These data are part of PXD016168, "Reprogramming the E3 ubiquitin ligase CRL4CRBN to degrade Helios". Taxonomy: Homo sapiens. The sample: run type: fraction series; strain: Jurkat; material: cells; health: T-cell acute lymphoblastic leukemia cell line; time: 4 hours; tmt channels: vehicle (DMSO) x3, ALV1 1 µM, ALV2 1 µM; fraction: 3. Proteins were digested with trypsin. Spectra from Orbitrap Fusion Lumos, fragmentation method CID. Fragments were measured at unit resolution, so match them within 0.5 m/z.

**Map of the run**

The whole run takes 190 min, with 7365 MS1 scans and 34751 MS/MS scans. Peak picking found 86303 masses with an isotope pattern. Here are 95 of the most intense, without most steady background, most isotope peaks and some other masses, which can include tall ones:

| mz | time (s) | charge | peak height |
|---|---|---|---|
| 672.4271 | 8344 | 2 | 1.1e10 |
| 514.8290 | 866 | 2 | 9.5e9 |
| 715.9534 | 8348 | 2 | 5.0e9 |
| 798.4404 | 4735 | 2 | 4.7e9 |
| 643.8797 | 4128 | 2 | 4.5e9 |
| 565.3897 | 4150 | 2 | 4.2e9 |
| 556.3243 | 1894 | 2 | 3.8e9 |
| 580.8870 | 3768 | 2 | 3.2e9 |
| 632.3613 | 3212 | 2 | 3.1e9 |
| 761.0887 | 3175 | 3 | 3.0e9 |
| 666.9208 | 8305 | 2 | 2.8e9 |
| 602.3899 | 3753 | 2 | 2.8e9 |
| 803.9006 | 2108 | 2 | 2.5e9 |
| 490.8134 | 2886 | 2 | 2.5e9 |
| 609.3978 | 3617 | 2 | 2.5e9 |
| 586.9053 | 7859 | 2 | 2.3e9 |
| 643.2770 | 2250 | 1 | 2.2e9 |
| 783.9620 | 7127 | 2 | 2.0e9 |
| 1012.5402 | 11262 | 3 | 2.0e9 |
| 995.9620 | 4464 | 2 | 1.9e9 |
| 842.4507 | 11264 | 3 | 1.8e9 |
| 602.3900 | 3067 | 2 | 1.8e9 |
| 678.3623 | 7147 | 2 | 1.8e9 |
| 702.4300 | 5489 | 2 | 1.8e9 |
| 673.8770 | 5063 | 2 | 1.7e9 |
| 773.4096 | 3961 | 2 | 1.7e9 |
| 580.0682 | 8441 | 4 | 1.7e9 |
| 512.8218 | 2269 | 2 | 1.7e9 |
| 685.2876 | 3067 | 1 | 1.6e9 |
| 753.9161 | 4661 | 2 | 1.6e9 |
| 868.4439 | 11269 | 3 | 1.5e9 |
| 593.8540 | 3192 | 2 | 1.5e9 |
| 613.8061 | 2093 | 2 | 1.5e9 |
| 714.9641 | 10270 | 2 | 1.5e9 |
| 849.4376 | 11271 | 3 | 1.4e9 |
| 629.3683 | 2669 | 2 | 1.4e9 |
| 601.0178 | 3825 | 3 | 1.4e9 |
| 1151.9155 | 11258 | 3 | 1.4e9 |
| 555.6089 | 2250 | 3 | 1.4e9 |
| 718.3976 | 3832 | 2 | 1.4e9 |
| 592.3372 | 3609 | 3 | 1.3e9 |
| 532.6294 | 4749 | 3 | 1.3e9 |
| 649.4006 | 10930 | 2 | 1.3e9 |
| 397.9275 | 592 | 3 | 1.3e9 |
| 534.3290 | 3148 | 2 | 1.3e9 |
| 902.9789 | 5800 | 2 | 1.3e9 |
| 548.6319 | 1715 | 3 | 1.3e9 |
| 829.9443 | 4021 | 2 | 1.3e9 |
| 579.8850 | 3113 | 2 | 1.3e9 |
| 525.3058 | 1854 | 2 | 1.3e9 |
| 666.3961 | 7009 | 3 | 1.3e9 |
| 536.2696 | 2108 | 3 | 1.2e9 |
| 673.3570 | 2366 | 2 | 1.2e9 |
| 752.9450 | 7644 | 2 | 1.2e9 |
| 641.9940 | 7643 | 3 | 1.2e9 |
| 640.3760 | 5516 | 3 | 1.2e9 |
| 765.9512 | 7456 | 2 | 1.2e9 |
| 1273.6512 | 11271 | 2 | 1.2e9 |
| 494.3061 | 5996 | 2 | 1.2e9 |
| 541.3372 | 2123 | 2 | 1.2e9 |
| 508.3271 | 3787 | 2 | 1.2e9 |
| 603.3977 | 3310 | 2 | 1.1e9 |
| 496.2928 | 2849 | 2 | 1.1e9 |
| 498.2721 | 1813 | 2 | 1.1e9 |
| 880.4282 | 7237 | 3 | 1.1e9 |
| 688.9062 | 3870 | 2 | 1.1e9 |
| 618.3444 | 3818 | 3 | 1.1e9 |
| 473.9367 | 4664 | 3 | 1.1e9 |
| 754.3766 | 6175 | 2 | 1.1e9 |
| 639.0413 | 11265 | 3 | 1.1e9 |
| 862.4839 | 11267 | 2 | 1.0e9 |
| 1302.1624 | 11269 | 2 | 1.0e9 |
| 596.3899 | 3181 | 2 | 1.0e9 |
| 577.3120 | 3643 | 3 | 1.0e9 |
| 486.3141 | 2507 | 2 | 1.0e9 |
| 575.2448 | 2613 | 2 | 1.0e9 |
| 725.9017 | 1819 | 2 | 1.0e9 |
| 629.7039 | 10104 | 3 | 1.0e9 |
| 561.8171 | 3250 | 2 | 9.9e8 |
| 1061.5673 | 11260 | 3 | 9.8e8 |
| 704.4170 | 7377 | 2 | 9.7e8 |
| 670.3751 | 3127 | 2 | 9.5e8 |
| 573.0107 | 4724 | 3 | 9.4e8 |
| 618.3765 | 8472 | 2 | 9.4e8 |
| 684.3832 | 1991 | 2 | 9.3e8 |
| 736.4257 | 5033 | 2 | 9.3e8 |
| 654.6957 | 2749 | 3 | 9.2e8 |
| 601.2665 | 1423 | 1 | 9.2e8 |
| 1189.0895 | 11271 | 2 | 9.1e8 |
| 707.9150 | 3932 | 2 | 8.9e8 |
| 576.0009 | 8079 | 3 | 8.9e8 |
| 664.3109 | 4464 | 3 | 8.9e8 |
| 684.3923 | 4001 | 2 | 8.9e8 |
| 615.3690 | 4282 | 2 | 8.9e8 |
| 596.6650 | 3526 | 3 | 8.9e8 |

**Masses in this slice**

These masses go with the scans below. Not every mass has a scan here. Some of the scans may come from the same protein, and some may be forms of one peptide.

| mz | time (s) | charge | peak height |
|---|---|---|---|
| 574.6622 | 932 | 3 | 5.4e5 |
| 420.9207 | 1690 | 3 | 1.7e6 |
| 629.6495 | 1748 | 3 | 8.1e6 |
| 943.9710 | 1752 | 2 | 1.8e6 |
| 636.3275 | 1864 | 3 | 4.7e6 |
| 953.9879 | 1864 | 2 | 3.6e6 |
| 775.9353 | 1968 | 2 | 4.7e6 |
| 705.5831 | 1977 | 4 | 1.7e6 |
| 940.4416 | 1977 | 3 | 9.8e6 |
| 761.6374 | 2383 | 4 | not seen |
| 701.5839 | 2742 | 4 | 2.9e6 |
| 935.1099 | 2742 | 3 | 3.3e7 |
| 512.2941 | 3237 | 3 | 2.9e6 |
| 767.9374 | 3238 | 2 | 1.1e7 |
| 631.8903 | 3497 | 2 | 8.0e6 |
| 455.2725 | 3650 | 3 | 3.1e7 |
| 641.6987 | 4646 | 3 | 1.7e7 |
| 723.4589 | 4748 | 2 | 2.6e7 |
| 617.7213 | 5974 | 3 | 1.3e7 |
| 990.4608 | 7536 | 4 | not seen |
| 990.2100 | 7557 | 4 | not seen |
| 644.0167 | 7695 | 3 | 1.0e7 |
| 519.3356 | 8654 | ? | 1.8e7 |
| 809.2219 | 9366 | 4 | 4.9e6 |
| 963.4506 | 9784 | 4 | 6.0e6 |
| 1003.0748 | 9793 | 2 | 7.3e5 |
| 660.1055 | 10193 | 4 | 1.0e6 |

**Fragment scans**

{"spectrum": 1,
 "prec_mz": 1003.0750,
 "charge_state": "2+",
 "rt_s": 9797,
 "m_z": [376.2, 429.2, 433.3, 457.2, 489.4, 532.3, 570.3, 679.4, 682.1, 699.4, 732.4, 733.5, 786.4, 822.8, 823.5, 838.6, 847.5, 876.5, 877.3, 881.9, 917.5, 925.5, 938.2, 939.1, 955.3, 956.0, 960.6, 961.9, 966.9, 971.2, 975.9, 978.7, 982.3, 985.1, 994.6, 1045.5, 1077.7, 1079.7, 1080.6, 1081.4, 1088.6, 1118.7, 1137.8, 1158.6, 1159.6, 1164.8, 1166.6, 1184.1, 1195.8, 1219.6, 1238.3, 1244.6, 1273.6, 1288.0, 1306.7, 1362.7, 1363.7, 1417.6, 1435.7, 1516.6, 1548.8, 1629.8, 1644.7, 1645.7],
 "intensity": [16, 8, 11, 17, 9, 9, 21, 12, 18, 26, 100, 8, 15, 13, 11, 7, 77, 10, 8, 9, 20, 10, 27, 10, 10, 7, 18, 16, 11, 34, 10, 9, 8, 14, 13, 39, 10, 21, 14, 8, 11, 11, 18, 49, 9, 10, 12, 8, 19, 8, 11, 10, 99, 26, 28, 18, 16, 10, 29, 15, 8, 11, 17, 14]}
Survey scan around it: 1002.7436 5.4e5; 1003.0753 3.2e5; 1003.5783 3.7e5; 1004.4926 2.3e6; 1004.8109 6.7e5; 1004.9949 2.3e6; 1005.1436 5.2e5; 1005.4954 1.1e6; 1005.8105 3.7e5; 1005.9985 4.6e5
Putative IDs: {"[TMT6plex]-NLIESMQIN[Deamidated]GSVLK[TMT6plex]": "confident, 99%"}
Fragment annotation:
376.2,y1
429.2,a2
457.2,b2
489.4,y2
570.3,b3
699.4,b4
732.4,y5
733.5,y5 isotope
786.4,b5
847.5,y6
917.5,b6
960.6,y7
1045.5,b7
1088.6,y8
1158.6,b8
1159.6,b8 isotope
1219.6,y9
1273.6,b9
1306.7,y10
1417.6,b11
1435.7,y11
1516.6,b12
1548.8,y12
1629.8,b13

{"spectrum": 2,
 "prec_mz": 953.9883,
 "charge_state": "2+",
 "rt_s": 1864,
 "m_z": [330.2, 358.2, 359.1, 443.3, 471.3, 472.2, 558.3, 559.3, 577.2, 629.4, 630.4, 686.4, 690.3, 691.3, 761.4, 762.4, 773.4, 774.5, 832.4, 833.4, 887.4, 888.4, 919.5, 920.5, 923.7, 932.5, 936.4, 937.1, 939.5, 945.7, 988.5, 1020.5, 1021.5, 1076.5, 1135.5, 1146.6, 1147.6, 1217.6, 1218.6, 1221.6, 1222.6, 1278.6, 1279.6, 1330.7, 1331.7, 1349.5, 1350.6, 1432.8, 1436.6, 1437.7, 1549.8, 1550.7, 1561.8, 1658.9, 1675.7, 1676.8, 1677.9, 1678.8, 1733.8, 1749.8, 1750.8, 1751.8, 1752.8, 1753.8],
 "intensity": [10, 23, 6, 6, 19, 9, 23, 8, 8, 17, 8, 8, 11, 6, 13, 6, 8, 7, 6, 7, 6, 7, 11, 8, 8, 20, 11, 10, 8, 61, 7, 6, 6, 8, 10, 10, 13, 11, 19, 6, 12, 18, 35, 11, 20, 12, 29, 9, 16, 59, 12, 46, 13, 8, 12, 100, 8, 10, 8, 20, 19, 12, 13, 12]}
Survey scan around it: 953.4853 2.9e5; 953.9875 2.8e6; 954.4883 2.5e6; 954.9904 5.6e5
Putative IDs: {"[TMT6plex]-QLSAGSNTSAALTEDGR": "confident, 99%"}
Fragment annotation:
330.2,a1
358.2,b1
359.1,b1 isotope
443.3,a2
471.3,b2
558.3,b3
559.3,b3 isotope
577.2,y5
629.4,b4
630.4,b4 isotope
686.4,b5
690.3,y6
691.3,y6 isotope
761.4,y7
762.4,y7 isotope
773.4,b6
832.4,y8
887.4,b7
919.5,y9
920.5,y9 isotope
988.5,b8
1020.5,y10
1146.6,b10
1217.6,b11
1221.6,y12
1278.6,y13
1330.7,b12
1331.7,y14-H2O
1349.5,y14
1436.6,y15
1549.8,y16
1658.9,b15-NH3
1675.7,b15

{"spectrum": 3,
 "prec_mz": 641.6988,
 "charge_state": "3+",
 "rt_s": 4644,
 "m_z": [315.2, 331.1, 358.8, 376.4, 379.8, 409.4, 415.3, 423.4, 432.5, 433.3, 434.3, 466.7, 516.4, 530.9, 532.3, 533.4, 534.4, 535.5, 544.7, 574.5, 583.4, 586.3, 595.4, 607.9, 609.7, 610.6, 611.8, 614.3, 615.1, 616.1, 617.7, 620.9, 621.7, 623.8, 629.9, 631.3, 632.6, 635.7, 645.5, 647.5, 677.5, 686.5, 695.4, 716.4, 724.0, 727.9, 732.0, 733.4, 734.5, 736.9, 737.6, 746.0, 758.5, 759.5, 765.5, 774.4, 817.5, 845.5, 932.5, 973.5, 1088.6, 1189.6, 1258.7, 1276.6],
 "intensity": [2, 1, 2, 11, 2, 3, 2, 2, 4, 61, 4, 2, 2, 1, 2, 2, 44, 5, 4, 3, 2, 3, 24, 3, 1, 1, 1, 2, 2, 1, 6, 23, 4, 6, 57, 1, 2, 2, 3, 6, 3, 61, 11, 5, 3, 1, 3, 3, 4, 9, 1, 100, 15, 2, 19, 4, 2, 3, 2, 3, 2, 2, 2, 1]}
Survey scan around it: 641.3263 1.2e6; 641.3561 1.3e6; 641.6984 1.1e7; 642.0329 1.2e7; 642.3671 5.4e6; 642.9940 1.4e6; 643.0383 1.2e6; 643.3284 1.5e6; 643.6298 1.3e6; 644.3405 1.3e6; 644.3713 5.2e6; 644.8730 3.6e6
Putative IDs: {"[TMT6plex]-SSQLLSQDTSLTGK[TMT6plex]": "confident, 99%"}
Fragment annotation:
376.4,y1
433.3,y2
434.3,y2 isotope
532.3,b3
534.4,y3
535.5,y3 isotope
574.5,y9-H2O^2
586.3,b9-H2O^2
595.4,b9^2
629.9,b10-H2O^2
645.5,b4
647.5,y4
686.5,b11-H2O^2
695.4,b11^2
716.4,y5-H2O
734.5,y5
736.9,b12-H2O^2
746.0,b12^2
758.5,b5
759.5,b5 isotope
765.5,b13-H2O^2
774.4,b13^2
845.5,b6
932.5,y7-H2O
973.5,b7
1088.6,b8
1189.6,b9
1258.7,b10-H2O

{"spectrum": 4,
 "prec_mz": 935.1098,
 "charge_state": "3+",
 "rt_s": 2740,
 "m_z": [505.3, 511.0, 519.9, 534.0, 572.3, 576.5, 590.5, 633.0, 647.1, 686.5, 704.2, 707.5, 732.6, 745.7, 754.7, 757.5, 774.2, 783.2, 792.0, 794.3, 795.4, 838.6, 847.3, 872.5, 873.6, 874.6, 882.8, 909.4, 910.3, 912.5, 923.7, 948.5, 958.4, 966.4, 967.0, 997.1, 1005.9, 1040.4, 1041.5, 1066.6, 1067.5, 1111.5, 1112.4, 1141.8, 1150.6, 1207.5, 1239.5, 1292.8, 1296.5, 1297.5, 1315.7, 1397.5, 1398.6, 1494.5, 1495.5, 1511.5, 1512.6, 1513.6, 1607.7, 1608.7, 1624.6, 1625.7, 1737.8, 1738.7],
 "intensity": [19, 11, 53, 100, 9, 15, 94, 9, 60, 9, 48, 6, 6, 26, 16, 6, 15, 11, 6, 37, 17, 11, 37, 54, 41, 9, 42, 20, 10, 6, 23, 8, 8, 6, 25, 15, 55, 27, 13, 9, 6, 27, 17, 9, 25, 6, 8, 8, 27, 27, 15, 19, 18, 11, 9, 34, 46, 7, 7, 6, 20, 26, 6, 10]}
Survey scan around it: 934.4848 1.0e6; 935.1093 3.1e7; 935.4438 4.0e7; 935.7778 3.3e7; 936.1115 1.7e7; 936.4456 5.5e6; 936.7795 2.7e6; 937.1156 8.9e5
Putative IDs: {"[TMT6plex]-TAGINADGHLINTGQAMDSSDNSER": "confident, 99%"}
Fragment annotation:
505.3,y4
534.0,b9^2
572.3,b4
590.5,b10^2
647.1,b11^2
686.5,b5
704.2,b12^2
707.5,y6
754.7,b13^2
757.5,b6
783.2,b14^2
794.3,y7
795.4,y7 isotope
847.3,b15^2
872.5,b7
882.8,b16^2
909.4,y8
910.3,y8 isotope
912.5,b8-NH3
966.4,y18^2
1005.9,b18^2
1040.4,y9
1041.5,y9 isotope
1066.6,b9
1067.5,b9 isotope
1111.5,y10
1112.4,y10 isotope
1207.5,b22^2
1239.5,y11
1292.8,b11
1296.5,y12
1297.5,y12 isotope
1397.5,y13
1398.6,y13 isotope
1511.5,y14
1607.7,y15-NH3
1608.7,y15-NH3 isotope
1624.6,y15
1737.8,y16

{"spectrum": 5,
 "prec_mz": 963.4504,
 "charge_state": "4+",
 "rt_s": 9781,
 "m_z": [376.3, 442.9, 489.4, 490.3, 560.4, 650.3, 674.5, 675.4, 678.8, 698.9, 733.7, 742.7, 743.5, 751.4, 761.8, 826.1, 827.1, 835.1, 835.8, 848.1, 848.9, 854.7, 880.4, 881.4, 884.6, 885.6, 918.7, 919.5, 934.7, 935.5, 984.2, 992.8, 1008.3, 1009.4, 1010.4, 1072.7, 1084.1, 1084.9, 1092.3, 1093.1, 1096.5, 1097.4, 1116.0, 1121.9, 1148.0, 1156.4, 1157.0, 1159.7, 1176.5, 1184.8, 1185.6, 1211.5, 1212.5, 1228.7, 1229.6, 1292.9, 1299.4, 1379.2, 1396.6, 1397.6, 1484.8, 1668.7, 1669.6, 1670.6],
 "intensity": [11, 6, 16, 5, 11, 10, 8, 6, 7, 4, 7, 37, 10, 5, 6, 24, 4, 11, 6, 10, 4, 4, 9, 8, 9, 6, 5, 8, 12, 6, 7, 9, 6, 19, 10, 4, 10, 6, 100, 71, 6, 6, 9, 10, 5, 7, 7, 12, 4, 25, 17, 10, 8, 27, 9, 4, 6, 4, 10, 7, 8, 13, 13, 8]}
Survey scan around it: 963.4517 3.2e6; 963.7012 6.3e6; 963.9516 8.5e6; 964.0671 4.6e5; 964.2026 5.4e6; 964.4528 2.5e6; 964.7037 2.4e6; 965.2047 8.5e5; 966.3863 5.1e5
Putative IDs: {"[TMT6plex]-GSFETEESDGQSGQPAFC[Carbamidomethyl]TSYQNDDPLNALK[TMT6plex]": "confident, 99%"}
Fragment annotation:
376.3,y1
442.9,y6^2
489.4,y2
490.3,y2 isotope
560.4,y3
650.3,b4
674.5,y4
678.8,y10^2
742.7,b12^2
751.4,b5
835.1,b14^2
880.4,b6
884.6,y6
885.6,y6 isotope
934.7,y14^2
992.8,b17^2
1009.4,b7
1010.4,b7 isotope
1072.7,b18^2
1092.3,y17^2
1096.5,b8
1184.8,y19^2
1211.5,b9
1212.5,b9 isotope
1228.7,y9
1229.6,y9 isotope
1396.6,b11
1397.6,b11 isotope
1668.7,b14
1669.6,b14 isotope

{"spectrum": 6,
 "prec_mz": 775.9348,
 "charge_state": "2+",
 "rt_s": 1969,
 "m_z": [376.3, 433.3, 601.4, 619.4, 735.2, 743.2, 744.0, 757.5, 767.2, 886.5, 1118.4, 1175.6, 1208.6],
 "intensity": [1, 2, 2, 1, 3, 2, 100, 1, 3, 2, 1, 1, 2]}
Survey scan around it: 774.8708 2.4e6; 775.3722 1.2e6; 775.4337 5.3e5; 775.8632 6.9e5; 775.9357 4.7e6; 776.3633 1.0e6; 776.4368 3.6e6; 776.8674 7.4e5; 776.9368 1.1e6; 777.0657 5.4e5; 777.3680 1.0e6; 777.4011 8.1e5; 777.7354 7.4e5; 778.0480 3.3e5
Putative IDs: {"[TMT6plex]-IGSNGVEM[Oxidation]AAK[TMT6plex]": "fairly confident, 90%"}
Fragment annotation:
376.3,y1
601.4,b4
757.5,b6
767.2,prec-H2O^2
886.5,b7
1175.6,b10

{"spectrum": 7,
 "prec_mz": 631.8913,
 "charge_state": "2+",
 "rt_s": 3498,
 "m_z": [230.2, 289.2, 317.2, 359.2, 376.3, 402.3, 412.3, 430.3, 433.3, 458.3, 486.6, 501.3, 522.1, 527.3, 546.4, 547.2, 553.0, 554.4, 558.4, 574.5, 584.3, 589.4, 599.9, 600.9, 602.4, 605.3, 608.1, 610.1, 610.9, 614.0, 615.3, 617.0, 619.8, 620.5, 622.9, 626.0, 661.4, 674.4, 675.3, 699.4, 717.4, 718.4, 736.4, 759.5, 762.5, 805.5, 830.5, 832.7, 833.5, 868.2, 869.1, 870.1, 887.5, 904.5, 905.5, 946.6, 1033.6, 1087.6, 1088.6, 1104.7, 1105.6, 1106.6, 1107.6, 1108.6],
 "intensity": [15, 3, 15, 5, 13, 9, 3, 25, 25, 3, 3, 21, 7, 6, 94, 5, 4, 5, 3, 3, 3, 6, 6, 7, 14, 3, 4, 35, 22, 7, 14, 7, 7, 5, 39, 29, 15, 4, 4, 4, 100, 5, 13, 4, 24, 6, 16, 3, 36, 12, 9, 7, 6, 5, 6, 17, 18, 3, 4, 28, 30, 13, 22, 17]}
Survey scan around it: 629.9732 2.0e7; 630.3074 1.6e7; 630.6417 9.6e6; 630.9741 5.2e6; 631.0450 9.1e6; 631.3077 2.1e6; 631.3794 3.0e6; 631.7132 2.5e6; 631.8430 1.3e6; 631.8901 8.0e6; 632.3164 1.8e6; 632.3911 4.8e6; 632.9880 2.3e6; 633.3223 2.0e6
Putative IDs: {"[TMT6plex]-SIATDLGK[TMT6plex]": "confident, 99%"}
Fragment annotation:
289.2,a1
317.2,b1
376.3,y1
402.3,a2
412.3,b2-H2O
430.3,b2
433.3,y2
501.3,b3
546.4,y3
584.3,b4-H2O
602.4,b4
622.9,prec-H2O^2
661.4,y4
699.4,b5-H2O
717.4,b5
718.4,b5 isotope
762.5,y5
830.5,b6
833.5,y6
887.5,b7
946.6,y7

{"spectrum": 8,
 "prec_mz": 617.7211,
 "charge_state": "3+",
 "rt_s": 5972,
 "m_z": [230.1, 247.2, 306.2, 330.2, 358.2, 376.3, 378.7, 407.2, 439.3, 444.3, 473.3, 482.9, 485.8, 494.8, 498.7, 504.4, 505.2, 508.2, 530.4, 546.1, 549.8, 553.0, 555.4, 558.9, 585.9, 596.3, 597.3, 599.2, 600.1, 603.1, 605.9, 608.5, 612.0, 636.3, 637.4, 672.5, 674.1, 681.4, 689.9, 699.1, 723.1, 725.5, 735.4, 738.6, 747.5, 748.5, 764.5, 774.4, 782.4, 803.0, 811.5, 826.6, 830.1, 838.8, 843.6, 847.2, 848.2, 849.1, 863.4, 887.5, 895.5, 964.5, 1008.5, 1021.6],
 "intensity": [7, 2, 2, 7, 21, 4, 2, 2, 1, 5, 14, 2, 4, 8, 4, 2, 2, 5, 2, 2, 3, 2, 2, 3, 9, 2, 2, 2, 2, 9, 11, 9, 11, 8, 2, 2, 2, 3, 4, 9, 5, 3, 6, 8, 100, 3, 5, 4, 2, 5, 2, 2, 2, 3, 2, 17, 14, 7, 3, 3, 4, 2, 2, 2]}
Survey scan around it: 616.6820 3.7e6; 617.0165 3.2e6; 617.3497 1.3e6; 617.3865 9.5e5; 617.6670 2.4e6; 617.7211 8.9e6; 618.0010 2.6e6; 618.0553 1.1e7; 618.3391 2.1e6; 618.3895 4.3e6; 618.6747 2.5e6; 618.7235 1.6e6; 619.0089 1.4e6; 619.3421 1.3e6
Putative IDs: {"[TMT6plex]-QPPETLLTLRPK[TMT6plex]": "confident, 99%"}
Fragment annotation:
330.2,a1
358.2,b1
376.3,y1
473.3,y2
585.9,y8^2
603.1,b9-H2O^2
681.4,b4
699.1,y10^2
725.5,y4-NH3
747.5,y11^2
782.4,b5
895.5,b6

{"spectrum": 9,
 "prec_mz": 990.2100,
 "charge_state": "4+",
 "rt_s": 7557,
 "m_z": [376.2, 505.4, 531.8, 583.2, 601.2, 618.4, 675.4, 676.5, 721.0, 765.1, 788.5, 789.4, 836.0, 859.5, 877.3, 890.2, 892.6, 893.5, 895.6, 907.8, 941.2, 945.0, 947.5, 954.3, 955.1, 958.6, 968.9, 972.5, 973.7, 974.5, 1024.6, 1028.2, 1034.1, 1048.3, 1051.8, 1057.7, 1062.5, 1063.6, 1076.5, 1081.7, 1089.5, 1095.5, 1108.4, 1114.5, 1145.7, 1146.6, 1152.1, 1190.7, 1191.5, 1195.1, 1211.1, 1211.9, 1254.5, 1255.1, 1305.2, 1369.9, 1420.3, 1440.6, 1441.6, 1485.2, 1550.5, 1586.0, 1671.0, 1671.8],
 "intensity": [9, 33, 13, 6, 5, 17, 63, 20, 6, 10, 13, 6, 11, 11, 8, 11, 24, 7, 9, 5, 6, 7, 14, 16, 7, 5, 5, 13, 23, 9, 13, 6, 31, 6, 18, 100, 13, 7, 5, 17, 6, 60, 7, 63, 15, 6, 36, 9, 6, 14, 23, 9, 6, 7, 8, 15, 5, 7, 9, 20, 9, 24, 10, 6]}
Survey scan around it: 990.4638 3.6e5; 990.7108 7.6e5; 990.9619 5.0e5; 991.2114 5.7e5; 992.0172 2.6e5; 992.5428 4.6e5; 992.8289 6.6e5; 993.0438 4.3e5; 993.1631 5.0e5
Putative IDs: {"[TMT6plex]-GNSNAEC[Carbamidomethyl]NPHC[Carbamidomethyl]AELYTNQMSTETEMAIGIEK[TMT6plex]": "confident, 99%"}
Fragment annotation:
376.2,y1
505.4,y2
618.4,y3
675.4,y4
676.5,y4 isotope
788.5,y5
789.4,y5 isotope
836.0,b13^2
859.5,y6
892.6,b14^2
972.5,y7-H2O
973.7,y7-NH3 or b15^2
1024.6,b16^2
1076.5,b8
1081.7,b17^2
1145.7,b18^2
1211.1,b19^2
1254.5,b20^2
1305.2,b21^2
1369.9,b22^2
1420.3,b23^2
1441.6,y23^2
1550.5,b25^2
1586.0,b26^2
1671.0,b28^2

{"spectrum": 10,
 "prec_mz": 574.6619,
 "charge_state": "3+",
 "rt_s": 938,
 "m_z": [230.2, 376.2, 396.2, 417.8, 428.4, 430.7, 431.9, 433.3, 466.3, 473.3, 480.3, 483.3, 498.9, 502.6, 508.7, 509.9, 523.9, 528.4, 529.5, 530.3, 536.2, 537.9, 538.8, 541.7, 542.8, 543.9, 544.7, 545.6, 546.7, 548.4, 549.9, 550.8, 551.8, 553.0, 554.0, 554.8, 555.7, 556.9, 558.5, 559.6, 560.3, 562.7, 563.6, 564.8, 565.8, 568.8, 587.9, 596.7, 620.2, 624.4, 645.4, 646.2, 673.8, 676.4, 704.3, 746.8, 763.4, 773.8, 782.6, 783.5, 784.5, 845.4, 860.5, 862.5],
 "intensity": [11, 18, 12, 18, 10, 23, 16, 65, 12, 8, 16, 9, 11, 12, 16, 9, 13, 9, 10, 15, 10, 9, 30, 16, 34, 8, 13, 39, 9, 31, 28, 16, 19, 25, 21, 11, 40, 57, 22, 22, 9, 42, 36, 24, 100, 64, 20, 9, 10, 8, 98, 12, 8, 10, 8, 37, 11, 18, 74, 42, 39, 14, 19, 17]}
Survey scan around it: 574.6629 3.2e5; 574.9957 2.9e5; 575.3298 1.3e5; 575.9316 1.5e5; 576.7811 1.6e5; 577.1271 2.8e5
Putative IDs: {"[TMT6plex]-PRPPNAPSQDGK[TMT6plex]": "confident, 99%"}
Fragment annotation:
376.2,y1
430.7,y6^2
433.3,y2
480.3,b7^2
483.3,b2
548.4,y3
568.8,prec-H2O^3
587.9,b9^2
645.4,b10^2
676.4,y4
763.4,y5
860.5,y6
862.5,b6

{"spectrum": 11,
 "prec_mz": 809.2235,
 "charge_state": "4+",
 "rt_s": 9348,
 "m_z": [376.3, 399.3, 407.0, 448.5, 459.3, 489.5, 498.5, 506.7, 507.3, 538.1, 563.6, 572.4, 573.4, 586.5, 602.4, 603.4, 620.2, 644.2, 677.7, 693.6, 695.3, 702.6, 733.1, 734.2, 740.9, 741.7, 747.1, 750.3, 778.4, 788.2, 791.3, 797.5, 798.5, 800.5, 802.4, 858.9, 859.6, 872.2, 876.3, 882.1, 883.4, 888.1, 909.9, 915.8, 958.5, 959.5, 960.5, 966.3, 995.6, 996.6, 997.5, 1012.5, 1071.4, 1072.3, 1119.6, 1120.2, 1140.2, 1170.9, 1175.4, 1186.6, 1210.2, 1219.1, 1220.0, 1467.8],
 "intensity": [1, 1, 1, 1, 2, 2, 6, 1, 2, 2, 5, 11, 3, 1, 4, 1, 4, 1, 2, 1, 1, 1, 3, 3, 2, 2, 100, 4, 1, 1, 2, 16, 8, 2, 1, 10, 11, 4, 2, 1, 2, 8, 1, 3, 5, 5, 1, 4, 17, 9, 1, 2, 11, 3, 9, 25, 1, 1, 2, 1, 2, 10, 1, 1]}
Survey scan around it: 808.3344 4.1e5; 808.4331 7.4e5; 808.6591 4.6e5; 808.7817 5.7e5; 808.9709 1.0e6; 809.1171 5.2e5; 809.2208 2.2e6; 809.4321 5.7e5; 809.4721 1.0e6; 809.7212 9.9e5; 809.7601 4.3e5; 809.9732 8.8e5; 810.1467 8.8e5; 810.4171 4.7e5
Putative IDs: {"[TMT6plex]-ASPGIEVELLGK[TMT6plex]GHSDLGEVAPEIK[TMT6plex] picked at isotope +1": "doubtful, 25%"}
Fragment annotation:
958.5,b15-H2O^2
995.6,b8-NH3
1071.4,y8
1072.3,y8 isotope

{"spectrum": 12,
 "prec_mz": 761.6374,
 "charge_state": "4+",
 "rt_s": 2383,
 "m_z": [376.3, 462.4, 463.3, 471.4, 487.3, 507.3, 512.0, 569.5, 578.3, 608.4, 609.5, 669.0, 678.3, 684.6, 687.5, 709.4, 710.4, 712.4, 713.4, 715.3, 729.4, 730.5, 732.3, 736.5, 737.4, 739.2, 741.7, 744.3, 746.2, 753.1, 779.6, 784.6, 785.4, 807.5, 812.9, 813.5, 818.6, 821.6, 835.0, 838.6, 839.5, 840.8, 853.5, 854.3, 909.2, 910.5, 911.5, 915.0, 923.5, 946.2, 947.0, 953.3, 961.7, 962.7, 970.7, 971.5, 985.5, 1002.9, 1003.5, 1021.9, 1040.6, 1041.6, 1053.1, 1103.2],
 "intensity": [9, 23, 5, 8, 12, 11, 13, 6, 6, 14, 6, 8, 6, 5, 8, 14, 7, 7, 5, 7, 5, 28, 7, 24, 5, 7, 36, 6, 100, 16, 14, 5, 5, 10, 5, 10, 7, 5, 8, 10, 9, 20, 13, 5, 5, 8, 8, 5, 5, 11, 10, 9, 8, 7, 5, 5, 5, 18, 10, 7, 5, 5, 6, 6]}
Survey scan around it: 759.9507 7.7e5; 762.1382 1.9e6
Putative IDs: {"[TMT6plex]-EQPQQTVIADHSLSASHM[Oxidation]ETTMK[TMT6plex]": "confident, 99%"}
Fragment annotation:
376.3,y1
471.4,b6^2
487.3,b2
507.3,y2
608.4,y3
609.5,y3 isotope
709.4,y4
710.4,y4 isotope
712.4,b4
784.6,y12^2
838.6,y5
910.5,y14^2
923.5,b6-H2O
946.2,y15^2
961.7,b16^2
985.5,y6
1002.9,y16^2
1040.6,b7

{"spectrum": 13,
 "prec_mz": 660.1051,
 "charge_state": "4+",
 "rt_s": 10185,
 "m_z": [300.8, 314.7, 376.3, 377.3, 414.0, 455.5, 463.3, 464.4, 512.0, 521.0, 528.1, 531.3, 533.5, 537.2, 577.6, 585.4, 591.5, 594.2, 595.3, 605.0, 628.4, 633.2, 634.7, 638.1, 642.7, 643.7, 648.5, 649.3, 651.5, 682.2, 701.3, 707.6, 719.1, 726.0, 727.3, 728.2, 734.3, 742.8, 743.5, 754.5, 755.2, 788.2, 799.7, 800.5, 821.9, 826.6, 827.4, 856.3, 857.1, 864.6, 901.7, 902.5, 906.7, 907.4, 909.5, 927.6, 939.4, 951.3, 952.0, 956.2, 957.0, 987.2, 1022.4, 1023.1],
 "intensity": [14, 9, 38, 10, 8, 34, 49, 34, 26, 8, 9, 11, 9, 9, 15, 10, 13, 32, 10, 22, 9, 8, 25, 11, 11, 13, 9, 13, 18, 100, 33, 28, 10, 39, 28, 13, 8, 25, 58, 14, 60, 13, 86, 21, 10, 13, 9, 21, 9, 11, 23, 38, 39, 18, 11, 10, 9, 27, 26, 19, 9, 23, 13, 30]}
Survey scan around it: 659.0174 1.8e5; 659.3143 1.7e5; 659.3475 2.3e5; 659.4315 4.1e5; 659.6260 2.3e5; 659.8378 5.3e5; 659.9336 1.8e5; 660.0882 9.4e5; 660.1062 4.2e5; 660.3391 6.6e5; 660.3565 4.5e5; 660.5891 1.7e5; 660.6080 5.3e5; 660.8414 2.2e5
Putative IDs: {"[TMT6plex]-DWPVVTLIAEDDRHYNIPVR": "confident, 99%"}
Fragment annotation:
414.0,b5^2
531.3,b2
628.4,b3
707.6,y11^2
726.0,b11-H2O^2
727.3,b4
728.2,b4 isotope
742.8,y12^2
799.7,y13^2
826.6,b5
827.4,b5 isotope
856.3,y14^2
906.7,y15^2
909.5,b6-H2O
927.6,b6
956.2,y16^2

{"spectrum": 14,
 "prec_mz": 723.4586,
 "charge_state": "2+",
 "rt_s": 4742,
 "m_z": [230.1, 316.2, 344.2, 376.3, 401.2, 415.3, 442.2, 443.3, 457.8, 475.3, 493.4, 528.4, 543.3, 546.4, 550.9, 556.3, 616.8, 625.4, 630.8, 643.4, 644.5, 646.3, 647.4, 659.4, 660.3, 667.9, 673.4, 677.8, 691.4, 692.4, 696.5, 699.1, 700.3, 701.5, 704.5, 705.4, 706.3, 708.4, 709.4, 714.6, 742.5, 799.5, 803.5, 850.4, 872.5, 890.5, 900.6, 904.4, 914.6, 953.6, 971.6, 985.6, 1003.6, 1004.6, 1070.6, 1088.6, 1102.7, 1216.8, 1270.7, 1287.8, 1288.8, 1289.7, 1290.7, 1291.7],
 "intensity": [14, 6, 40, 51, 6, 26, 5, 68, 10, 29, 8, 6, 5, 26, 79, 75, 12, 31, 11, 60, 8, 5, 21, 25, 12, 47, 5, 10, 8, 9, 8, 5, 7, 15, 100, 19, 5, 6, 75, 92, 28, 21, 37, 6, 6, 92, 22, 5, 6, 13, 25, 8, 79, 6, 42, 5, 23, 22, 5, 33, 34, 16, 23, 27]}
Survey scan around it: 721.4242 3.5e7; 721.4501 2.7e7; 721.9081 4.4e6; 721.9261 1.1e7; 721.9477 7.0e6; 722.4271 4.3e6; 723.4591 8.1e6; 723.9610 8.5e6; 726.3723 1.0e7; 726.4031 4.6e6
Putative IDs: {"[TMT6plex]-NVLSVGTAVK[TMT6plex]": "confident, 99%"}
Fragment annotation:
316.2,a1
344.2,b1
376.3,y1
415.3,a2
443.3,b2
475.3,y2
493.4,y8-H2O^2
546.4,y3
556.3,b3
625.4,b4-H2O
643.4,b4
644.5,b4 isotope
647.4,y4
704.5,y5
705.4,y5 isotope
714.6,prec-H2O^2
742.5,b5
799.5,b6
803.5,y6
890.5,y7
900.6,b7
953.6,b8-H2O
971.6,b8
985.6,y8-H2O
1003.6,y8
1004.6,y8 isotope
1070.6,b9
1102.7,y9

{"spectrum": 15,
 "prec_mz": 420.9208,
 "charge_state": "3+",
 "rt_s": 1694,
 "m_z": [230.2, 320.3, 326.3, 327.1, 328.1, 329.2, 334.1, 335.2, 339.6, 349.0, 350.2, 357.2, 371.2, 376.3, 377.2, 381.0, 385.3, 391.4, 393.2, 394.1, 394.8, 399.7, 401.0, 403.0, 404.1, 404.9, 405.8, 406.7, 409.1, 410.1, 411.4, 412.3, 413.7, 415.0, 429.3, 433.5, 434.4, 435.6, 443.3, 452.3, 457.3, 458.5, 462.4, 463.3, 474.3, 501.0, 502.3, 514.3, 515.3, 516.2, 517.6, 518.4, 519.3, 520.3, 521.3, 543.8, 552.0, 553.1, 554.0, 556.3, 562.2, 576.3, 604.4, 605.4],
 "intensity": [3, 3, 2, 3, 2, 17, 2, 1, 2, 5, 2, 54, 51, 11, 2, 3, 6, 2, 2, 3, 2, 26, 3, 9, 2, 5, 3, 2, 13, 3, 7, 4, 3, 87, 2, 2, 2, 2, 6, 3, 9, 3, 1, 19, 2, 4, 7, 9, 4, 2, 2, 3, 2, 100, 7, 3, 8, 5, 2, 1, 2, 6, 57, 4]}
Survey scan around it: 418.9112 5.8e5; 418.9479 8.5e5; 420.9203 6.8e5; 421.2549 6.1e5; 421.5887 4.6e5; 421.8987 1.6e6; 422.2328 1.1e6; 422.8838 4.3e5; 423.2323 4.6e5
Putative IDs: {"[TMT6plex]-INFHGSK[TMT6plex]": "confident, 99%"}
Fragment annotation:
329.2,y4^2
371.2,b4^2
376.3,y1
377.2,y1 isotope
399.7,b5^2
403.0,y5^2
415.0,prec-H2O^3
429.3,a2
443.3,b6^2
457.3,b2
458.5,b2 isotope
463.3,y2
502.3,y3-H2O
520.3,y3
521.3,y3 isotope
604.4,b3
605.4,b3 isotope

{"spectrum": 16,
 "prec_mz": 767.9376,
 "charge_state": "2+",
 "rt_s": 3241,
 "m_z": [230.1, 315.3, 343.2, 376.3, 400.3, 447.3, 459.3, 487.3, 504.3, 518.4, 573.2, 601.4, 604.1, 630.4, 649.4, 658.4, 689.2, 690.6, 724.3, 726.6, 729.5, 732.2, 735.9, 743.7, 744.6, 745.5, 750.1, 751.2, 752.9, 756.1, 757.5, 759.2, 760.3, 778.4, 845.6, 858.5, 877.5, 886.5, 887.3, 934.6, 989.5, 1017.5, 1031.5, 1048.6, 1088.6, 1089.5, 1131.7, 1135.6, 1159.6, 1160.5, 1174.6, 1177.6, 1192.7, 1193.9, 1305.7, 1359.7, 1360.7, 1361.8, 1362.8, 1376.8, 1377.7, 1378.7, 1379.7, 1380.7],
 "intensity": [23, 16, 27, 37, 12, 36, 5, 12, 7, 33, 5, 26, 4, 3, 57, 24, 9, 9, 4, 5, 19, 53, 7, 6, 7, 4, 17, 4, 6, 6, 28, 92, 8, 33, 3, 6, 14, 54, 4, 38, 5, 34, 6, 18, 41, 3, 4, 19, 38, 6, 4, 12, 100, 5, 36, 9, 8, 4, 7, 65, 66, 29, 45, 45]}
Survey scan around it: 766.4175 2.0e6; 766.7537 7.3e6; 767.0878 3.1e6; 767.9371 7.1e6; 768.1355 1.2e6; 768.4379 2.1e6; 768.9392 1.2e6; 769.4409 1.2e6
Compared with scan 6, this peptide measures about 15.99 Da lighter. The peaks in common include scan 6's b4, b6, b7 and y1. Moved by the same mass: that scan's b10 to 1159.6.
Putative IDs: {"[TMT6plex]-IGSNGVEMAAK[TMT6plex]": "confident, 99%"}
Fragment annotation:
315.3,a1
343.2,b1
376.3,y1
400.3,b2
447.3,y2
459.3,a3
487.3,b3
518.4,y3
573.2,a4
601.4,b4
630.4,a5
649.4,y4
658.4,b5
729.5,a6
757.5,b6
759.2,prec-H2O^2
778.4,y5
858.5,a7
877.5,y6
886.5,b7
887.3,b7 isotope
934.6,y7
989.5,a8
1017.5,b8
1031.5,y8-NH3
1048.6,y8
1088.6,b9
1089.5,b9 isotope
1131.7,a10
1135.6,y9
1159.6,b10
1160.5,b10 isotope
1174.6,y10-H2O
1192.7,y10

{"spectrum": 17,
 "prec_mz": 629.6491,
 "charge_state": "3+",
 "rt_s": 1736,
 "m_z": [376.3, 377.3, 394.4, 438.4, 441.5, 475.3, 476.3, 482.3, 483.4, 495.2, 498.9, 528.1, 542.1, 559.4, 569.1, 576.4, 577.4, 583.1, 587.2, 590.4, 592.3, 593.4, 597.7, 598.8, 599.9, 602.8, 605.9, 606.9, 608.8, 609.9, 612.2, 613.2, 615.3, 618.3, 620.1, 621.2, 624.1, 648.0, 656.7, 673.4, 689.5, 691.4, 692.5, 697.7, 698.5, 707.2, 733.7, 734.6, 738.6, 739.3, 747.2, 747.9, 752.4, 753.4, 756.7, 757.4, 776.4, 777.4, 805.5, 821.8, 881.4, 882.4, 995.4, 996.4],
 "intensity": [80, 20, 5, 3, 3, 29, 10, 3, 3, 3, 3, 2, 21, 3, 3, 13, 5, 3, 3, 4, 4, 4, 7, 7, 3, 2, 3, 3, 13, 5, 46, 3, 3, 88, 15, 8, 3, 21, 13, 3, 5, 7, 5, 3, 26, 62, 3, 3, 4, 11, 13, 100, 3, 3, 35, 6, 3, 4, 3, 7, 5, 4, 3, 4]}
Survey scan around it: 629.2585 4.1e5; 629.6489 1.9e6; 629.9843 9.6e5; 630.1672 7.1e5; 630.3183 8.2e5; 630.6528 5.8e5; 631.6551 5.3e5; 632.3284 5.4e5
Putative IDs: {"[TMT6plex]-SQFC[Carbamidomethyl]ENSNDTVK[TMT6plex]": "confident, 99%"}
Fragment annotation:
376.3,y1
377.3,y1 isotope
475.3,y2
476.3,y2 isotope
542.1,b7^2
576.4,y3
577.4,y3 isotope
592.3,b3
656.7,b9^2
673.4,y4-H2O
691.4,y4
707.2,b10^2
747.2,b11-H2O^2
752.4,b4
756.7,b11^2
805.5,y5
881.4,b5
995.4,b6

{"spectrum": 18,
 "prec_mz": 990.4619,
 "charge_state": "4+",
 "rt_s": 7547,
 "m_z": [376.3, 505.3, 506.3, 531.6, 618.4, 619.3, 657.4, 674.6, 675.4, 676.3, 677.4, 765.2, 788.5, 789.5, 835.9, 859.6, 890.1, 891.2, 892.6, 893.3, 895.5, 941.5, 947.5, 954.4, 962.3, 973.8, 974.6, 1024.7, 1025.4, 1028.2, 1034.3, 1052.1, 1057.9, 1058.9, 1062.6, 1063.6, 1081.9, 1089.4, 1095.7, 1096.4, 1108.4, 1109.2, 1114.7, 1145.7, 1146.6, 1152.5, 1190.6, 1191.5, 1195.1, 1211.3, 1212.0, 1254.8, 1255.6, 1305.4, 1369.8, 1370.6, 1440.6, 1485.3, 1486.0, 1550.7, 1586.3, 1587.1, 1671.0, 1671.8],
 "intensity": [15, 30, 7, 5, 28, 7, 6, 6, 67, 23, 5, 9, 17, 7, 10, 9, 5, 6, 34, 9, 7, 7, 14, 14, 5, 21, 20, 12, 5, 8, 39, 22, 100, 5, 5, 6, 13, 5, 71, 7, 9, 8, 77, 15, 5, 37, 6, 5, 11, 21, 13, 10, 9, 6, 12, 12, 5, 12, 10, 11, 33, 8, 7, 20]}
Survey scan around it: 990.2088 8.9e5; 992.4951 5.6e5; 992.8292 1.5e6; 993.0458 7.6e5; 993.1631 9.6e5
Putative IDs: {"[TMT6plex]-GNSNAEC[Carbamidomethyl]NPHC[Carbamidomethyl]AELYTNQMSTETEMAIGIEK[TMT6plex] picked at isotope +1": "doubtful, 30%", "[TMT6plex]-GNSNAEC[Carbamidomethyl]NPHC[Carbamidomethyl]AELYTN[Deamidated]QMSTETEMAIGIEK[TMT6plex]": "doubtful, 25%", "[TMT6plex]-GNSNAEC[Carbamidomethyl]N[Deamidated]PHC[Carbamidomethyl]AELYTNQMSTETEMAIGIEK[TMT6plex]": "doubtful, 15%", "[TMT6plex]-GNSN[Deamidated]AEC[Carbamidomethyl]NPHC[Carbamidomethyl]AELYTNQMSTETEMAIGIEK[TMT6plex]": "doubtful, 15%"}
A deamidated peptide is hard to tell from a heavier isotope of the unmodified one.
Fragment annotation, assuming the first:
376.3,y1
505.3,y2
506.3,y2 isotope
618.4,y3
619.3,y3 isotope
657.4,y4-H2O
675.4,y4
676.3,y4 isotope
788.5,y5
789.5,y5 isotope
835.9,b13^2
859.6,y6
892.6,b14^2
947.5,y15-NH3^2 or y15-H2O^2
962.3,b7
973.8,b15^2
1024.7,b16^2
1081.9,b17^2
1145.7,b18^2
1211.3,b19^2
1254.8,b20^2
1369.8,b22^2

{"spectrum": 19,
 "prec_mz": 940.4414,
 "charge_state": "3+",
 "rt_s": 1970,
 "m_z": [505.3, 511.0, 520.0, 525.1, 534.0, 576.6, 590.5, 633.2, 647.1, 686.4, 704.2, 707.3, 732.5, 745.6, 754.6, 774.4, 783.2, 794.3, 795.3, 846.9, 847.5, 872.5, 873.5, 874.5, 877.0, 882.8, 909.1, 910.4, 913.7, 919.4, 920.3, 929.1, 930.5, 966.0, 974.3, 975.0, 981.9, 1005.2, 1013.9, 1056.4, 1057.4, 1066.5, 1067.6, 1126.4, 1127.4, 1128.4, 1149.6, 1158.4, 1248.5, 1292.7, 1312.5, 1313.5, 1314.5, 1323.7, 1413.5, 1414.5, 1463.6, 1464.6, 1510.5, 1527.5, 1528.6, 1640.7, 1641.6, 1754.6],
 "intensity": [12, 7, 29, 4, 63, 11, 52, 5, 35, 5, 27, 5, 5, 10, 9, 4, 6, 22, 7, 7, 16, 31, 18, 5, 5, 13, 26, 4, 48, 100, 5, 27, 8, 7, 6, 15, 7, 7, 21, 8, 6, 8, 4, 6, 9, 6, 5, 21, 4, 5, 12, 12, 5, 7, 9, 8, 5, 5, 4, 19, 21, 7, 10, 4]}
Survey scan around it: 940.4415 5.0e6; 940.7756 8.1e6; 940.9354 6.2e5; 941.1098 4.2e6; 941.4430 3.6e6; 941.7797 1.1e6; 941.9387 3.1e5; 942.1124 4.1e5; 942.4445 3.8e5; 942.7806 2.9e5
Relative to scan 4, the neutral mass is about 15.99 Da heavier. Recurring here: that scan's b12^2, b13^2, b14^2, b15^2, b16^2, y4, y7 and y8. Shifted by that mass, divided by the ion's charge: that scan's b18^2 to 1013.9, y9 to 1056.4, y10 to 1127.4, y12 to 1312.5, y13 to 1413.5.
Putative IDs: {"[TMT6plex]-TAGINADGHLINTGQAM[Oxidation]DSSDNSER": "confident, 99%"}
Fragment annotation:
505.3,y4
534.0,b9^2
590.5,b10^2
647.1,b11^2
686.4,b5
704.2,b12^2
745.6,b13-H2O^2
754.6,b13^2
783.2,b14^2
794.3,y7
795.3,y7 isotope
846.9,b15^2
872.5,b7
873.5,b7 isotope
882.8,b16^2
909.1,y8
974.3,y18^2
1013.9,b18^2
1056.4,y9
1057.4,y9 isotope
1066.5,b9
1127.4,y10
1128.4,y10 isotope
1158.4,b21^2
1292.7,b11
1312.5,y12
1413.5,y13
1414.5,y13 isotope
1510.5,y14-NH3
1527.5,y14
1528.6,y14 isotope
1640.7,y15

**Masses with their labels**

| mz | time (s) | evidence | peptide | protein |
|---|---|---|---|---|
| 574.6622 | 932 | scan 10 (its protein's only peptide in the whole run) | [TMT6plex]-PRPPNAPSQDGK[TMT6plex] | YBX3 (rests on one peptide) |
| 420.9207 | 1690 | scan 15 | [TMT6plex]-INFHGSK[TMT6plex] | NPAT |
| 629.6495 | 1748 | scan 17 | [TMT6plex]-SQFC[Carbamidomethyl]ENSNDTVK[TMT6plex] | NPAT |
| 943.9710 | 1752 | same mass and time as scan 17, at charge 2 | [TMT6plex]-SQFC[Carbamidomethyl]ENSNDTVK[TMT6plex] | NPAT |
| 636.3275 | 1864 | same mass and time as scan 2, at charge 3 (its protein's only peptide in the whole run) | [TMT6plex]-QLSAGSNTSAALTEDGR | RPGR (rests on one peptide) |
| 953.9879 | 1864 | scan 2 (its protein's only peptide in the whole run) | [TMT6plex]-QLSAGSNTSAALTEDGR | RPGR (rests on one peptide) |
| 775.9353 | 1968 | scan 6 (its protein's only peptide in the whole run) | [TMT6plex]-IGSNGVEM[Oxidation]AAK[TMT6plex] | SDE2 (rests on one peptide) |
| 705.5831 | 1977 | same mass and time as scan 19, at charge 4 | [TMT6plex]-TAGINADGHLINTGQAM[Oxidation]DSSDNSER | SP3 |
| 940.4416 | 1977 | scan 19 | [TMT6plex]-TAGINADGHLINTGQAM[Oxidation]DSSDNSER | SP3 |
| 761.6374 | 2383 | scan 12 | [TMT6plex]-EQPQQTVIADHSLSASHM[Oxidation]ETTMK[TMT6plex] | THOC5 |
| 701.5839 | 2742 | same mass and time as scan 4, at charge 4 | [TMT6plex]-TAGINADGHLINTGQAMDSSDNSER | SP3 |
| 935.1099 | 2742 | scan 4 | [TMT6plex]-TAGINADGHLINTGQAMDSSDNSER | SP3 |
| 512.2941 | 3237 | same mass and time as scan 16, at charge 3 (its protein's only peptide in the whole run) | [TMT6plex]-IGSNGVEMAAK[TMT6plex] | SDE2 (rests on one peptide) |
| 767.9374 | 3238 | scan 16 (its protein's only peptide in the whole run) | [TMT6plex]-IGSNGVEMAAK[TMT6plex] | SDE2 (rests on one peptide) |
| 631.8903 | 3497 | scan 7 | [TMT6plex]-SIATDLGK[TMT6plex] | NPAT |
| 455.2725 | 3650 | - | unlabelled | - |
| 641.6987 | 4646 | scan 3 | [TMT6plex]-SSQLLSQDTSLTGK[TMT6plex] | NPAT |
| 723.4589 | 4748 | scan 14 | [TMT6plex]-NVLSVGTAVK[TMT6plex] | NPAT |
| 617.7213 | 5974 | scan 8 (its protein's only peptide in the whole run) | [TMT6plex]-QPPETLLTLRPK[TMT6plex] | URGCP (rests on one peptide) |
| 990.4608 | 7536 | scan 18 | [TMT6plex]-GNSNAEC[Carbamidomethyl]NPHC[Carbamidomethyl]AELYTNQMSTETEMAIGIEK[TMT6plex] picked at isotope +1 (uncertain) | NPAT |
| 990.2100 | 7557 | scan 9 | [TMT6plex]-GNSNAEC[Carbamidomethyl]NPHC[Carbamidomethyl]AELYTNQMSTETEMAIGIEK[TMT6plex] | NPAT |
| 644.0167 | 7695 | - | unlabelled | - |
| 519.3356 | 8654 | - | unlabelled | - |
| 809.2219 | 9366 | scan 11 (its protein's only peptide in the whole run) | [TMT6plex]-ASPGIEVELLGK[TMT6plex]GHSDLGEVAPEIK[TMT6plex] picked at isotope +1 (only a guess) | URGCP, if the peptide is right (rests on one peptide) |
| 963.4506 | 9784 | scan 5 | [TMT6plex]-GSFETEESDGQSGQPAFC[Carbamidomethyl]TSYQNDDPLNALK[TMT6plex] | NPAT |
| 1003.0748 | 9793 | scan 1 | [TMT6plex]-NLIESMQIN[Deamidated]GSVLK[TMT6plex] | GART |
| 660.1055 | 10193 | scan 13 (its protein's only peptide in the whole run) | [TMT6plex]-DWPVVTLIAEDDRHYNIPVR | OTULIN (rests on one peptide) |

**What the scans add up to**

- Scans 3, 5, 7, 9, 14, 15, 17 and 18: 7 peptides of Protein NPAT (NPAT, Q14207). These scans cover residues 370-400, 457-487, 530-543, 548-559, 562-568, 1031-1038 and 1219-1228 of its 1427 residues.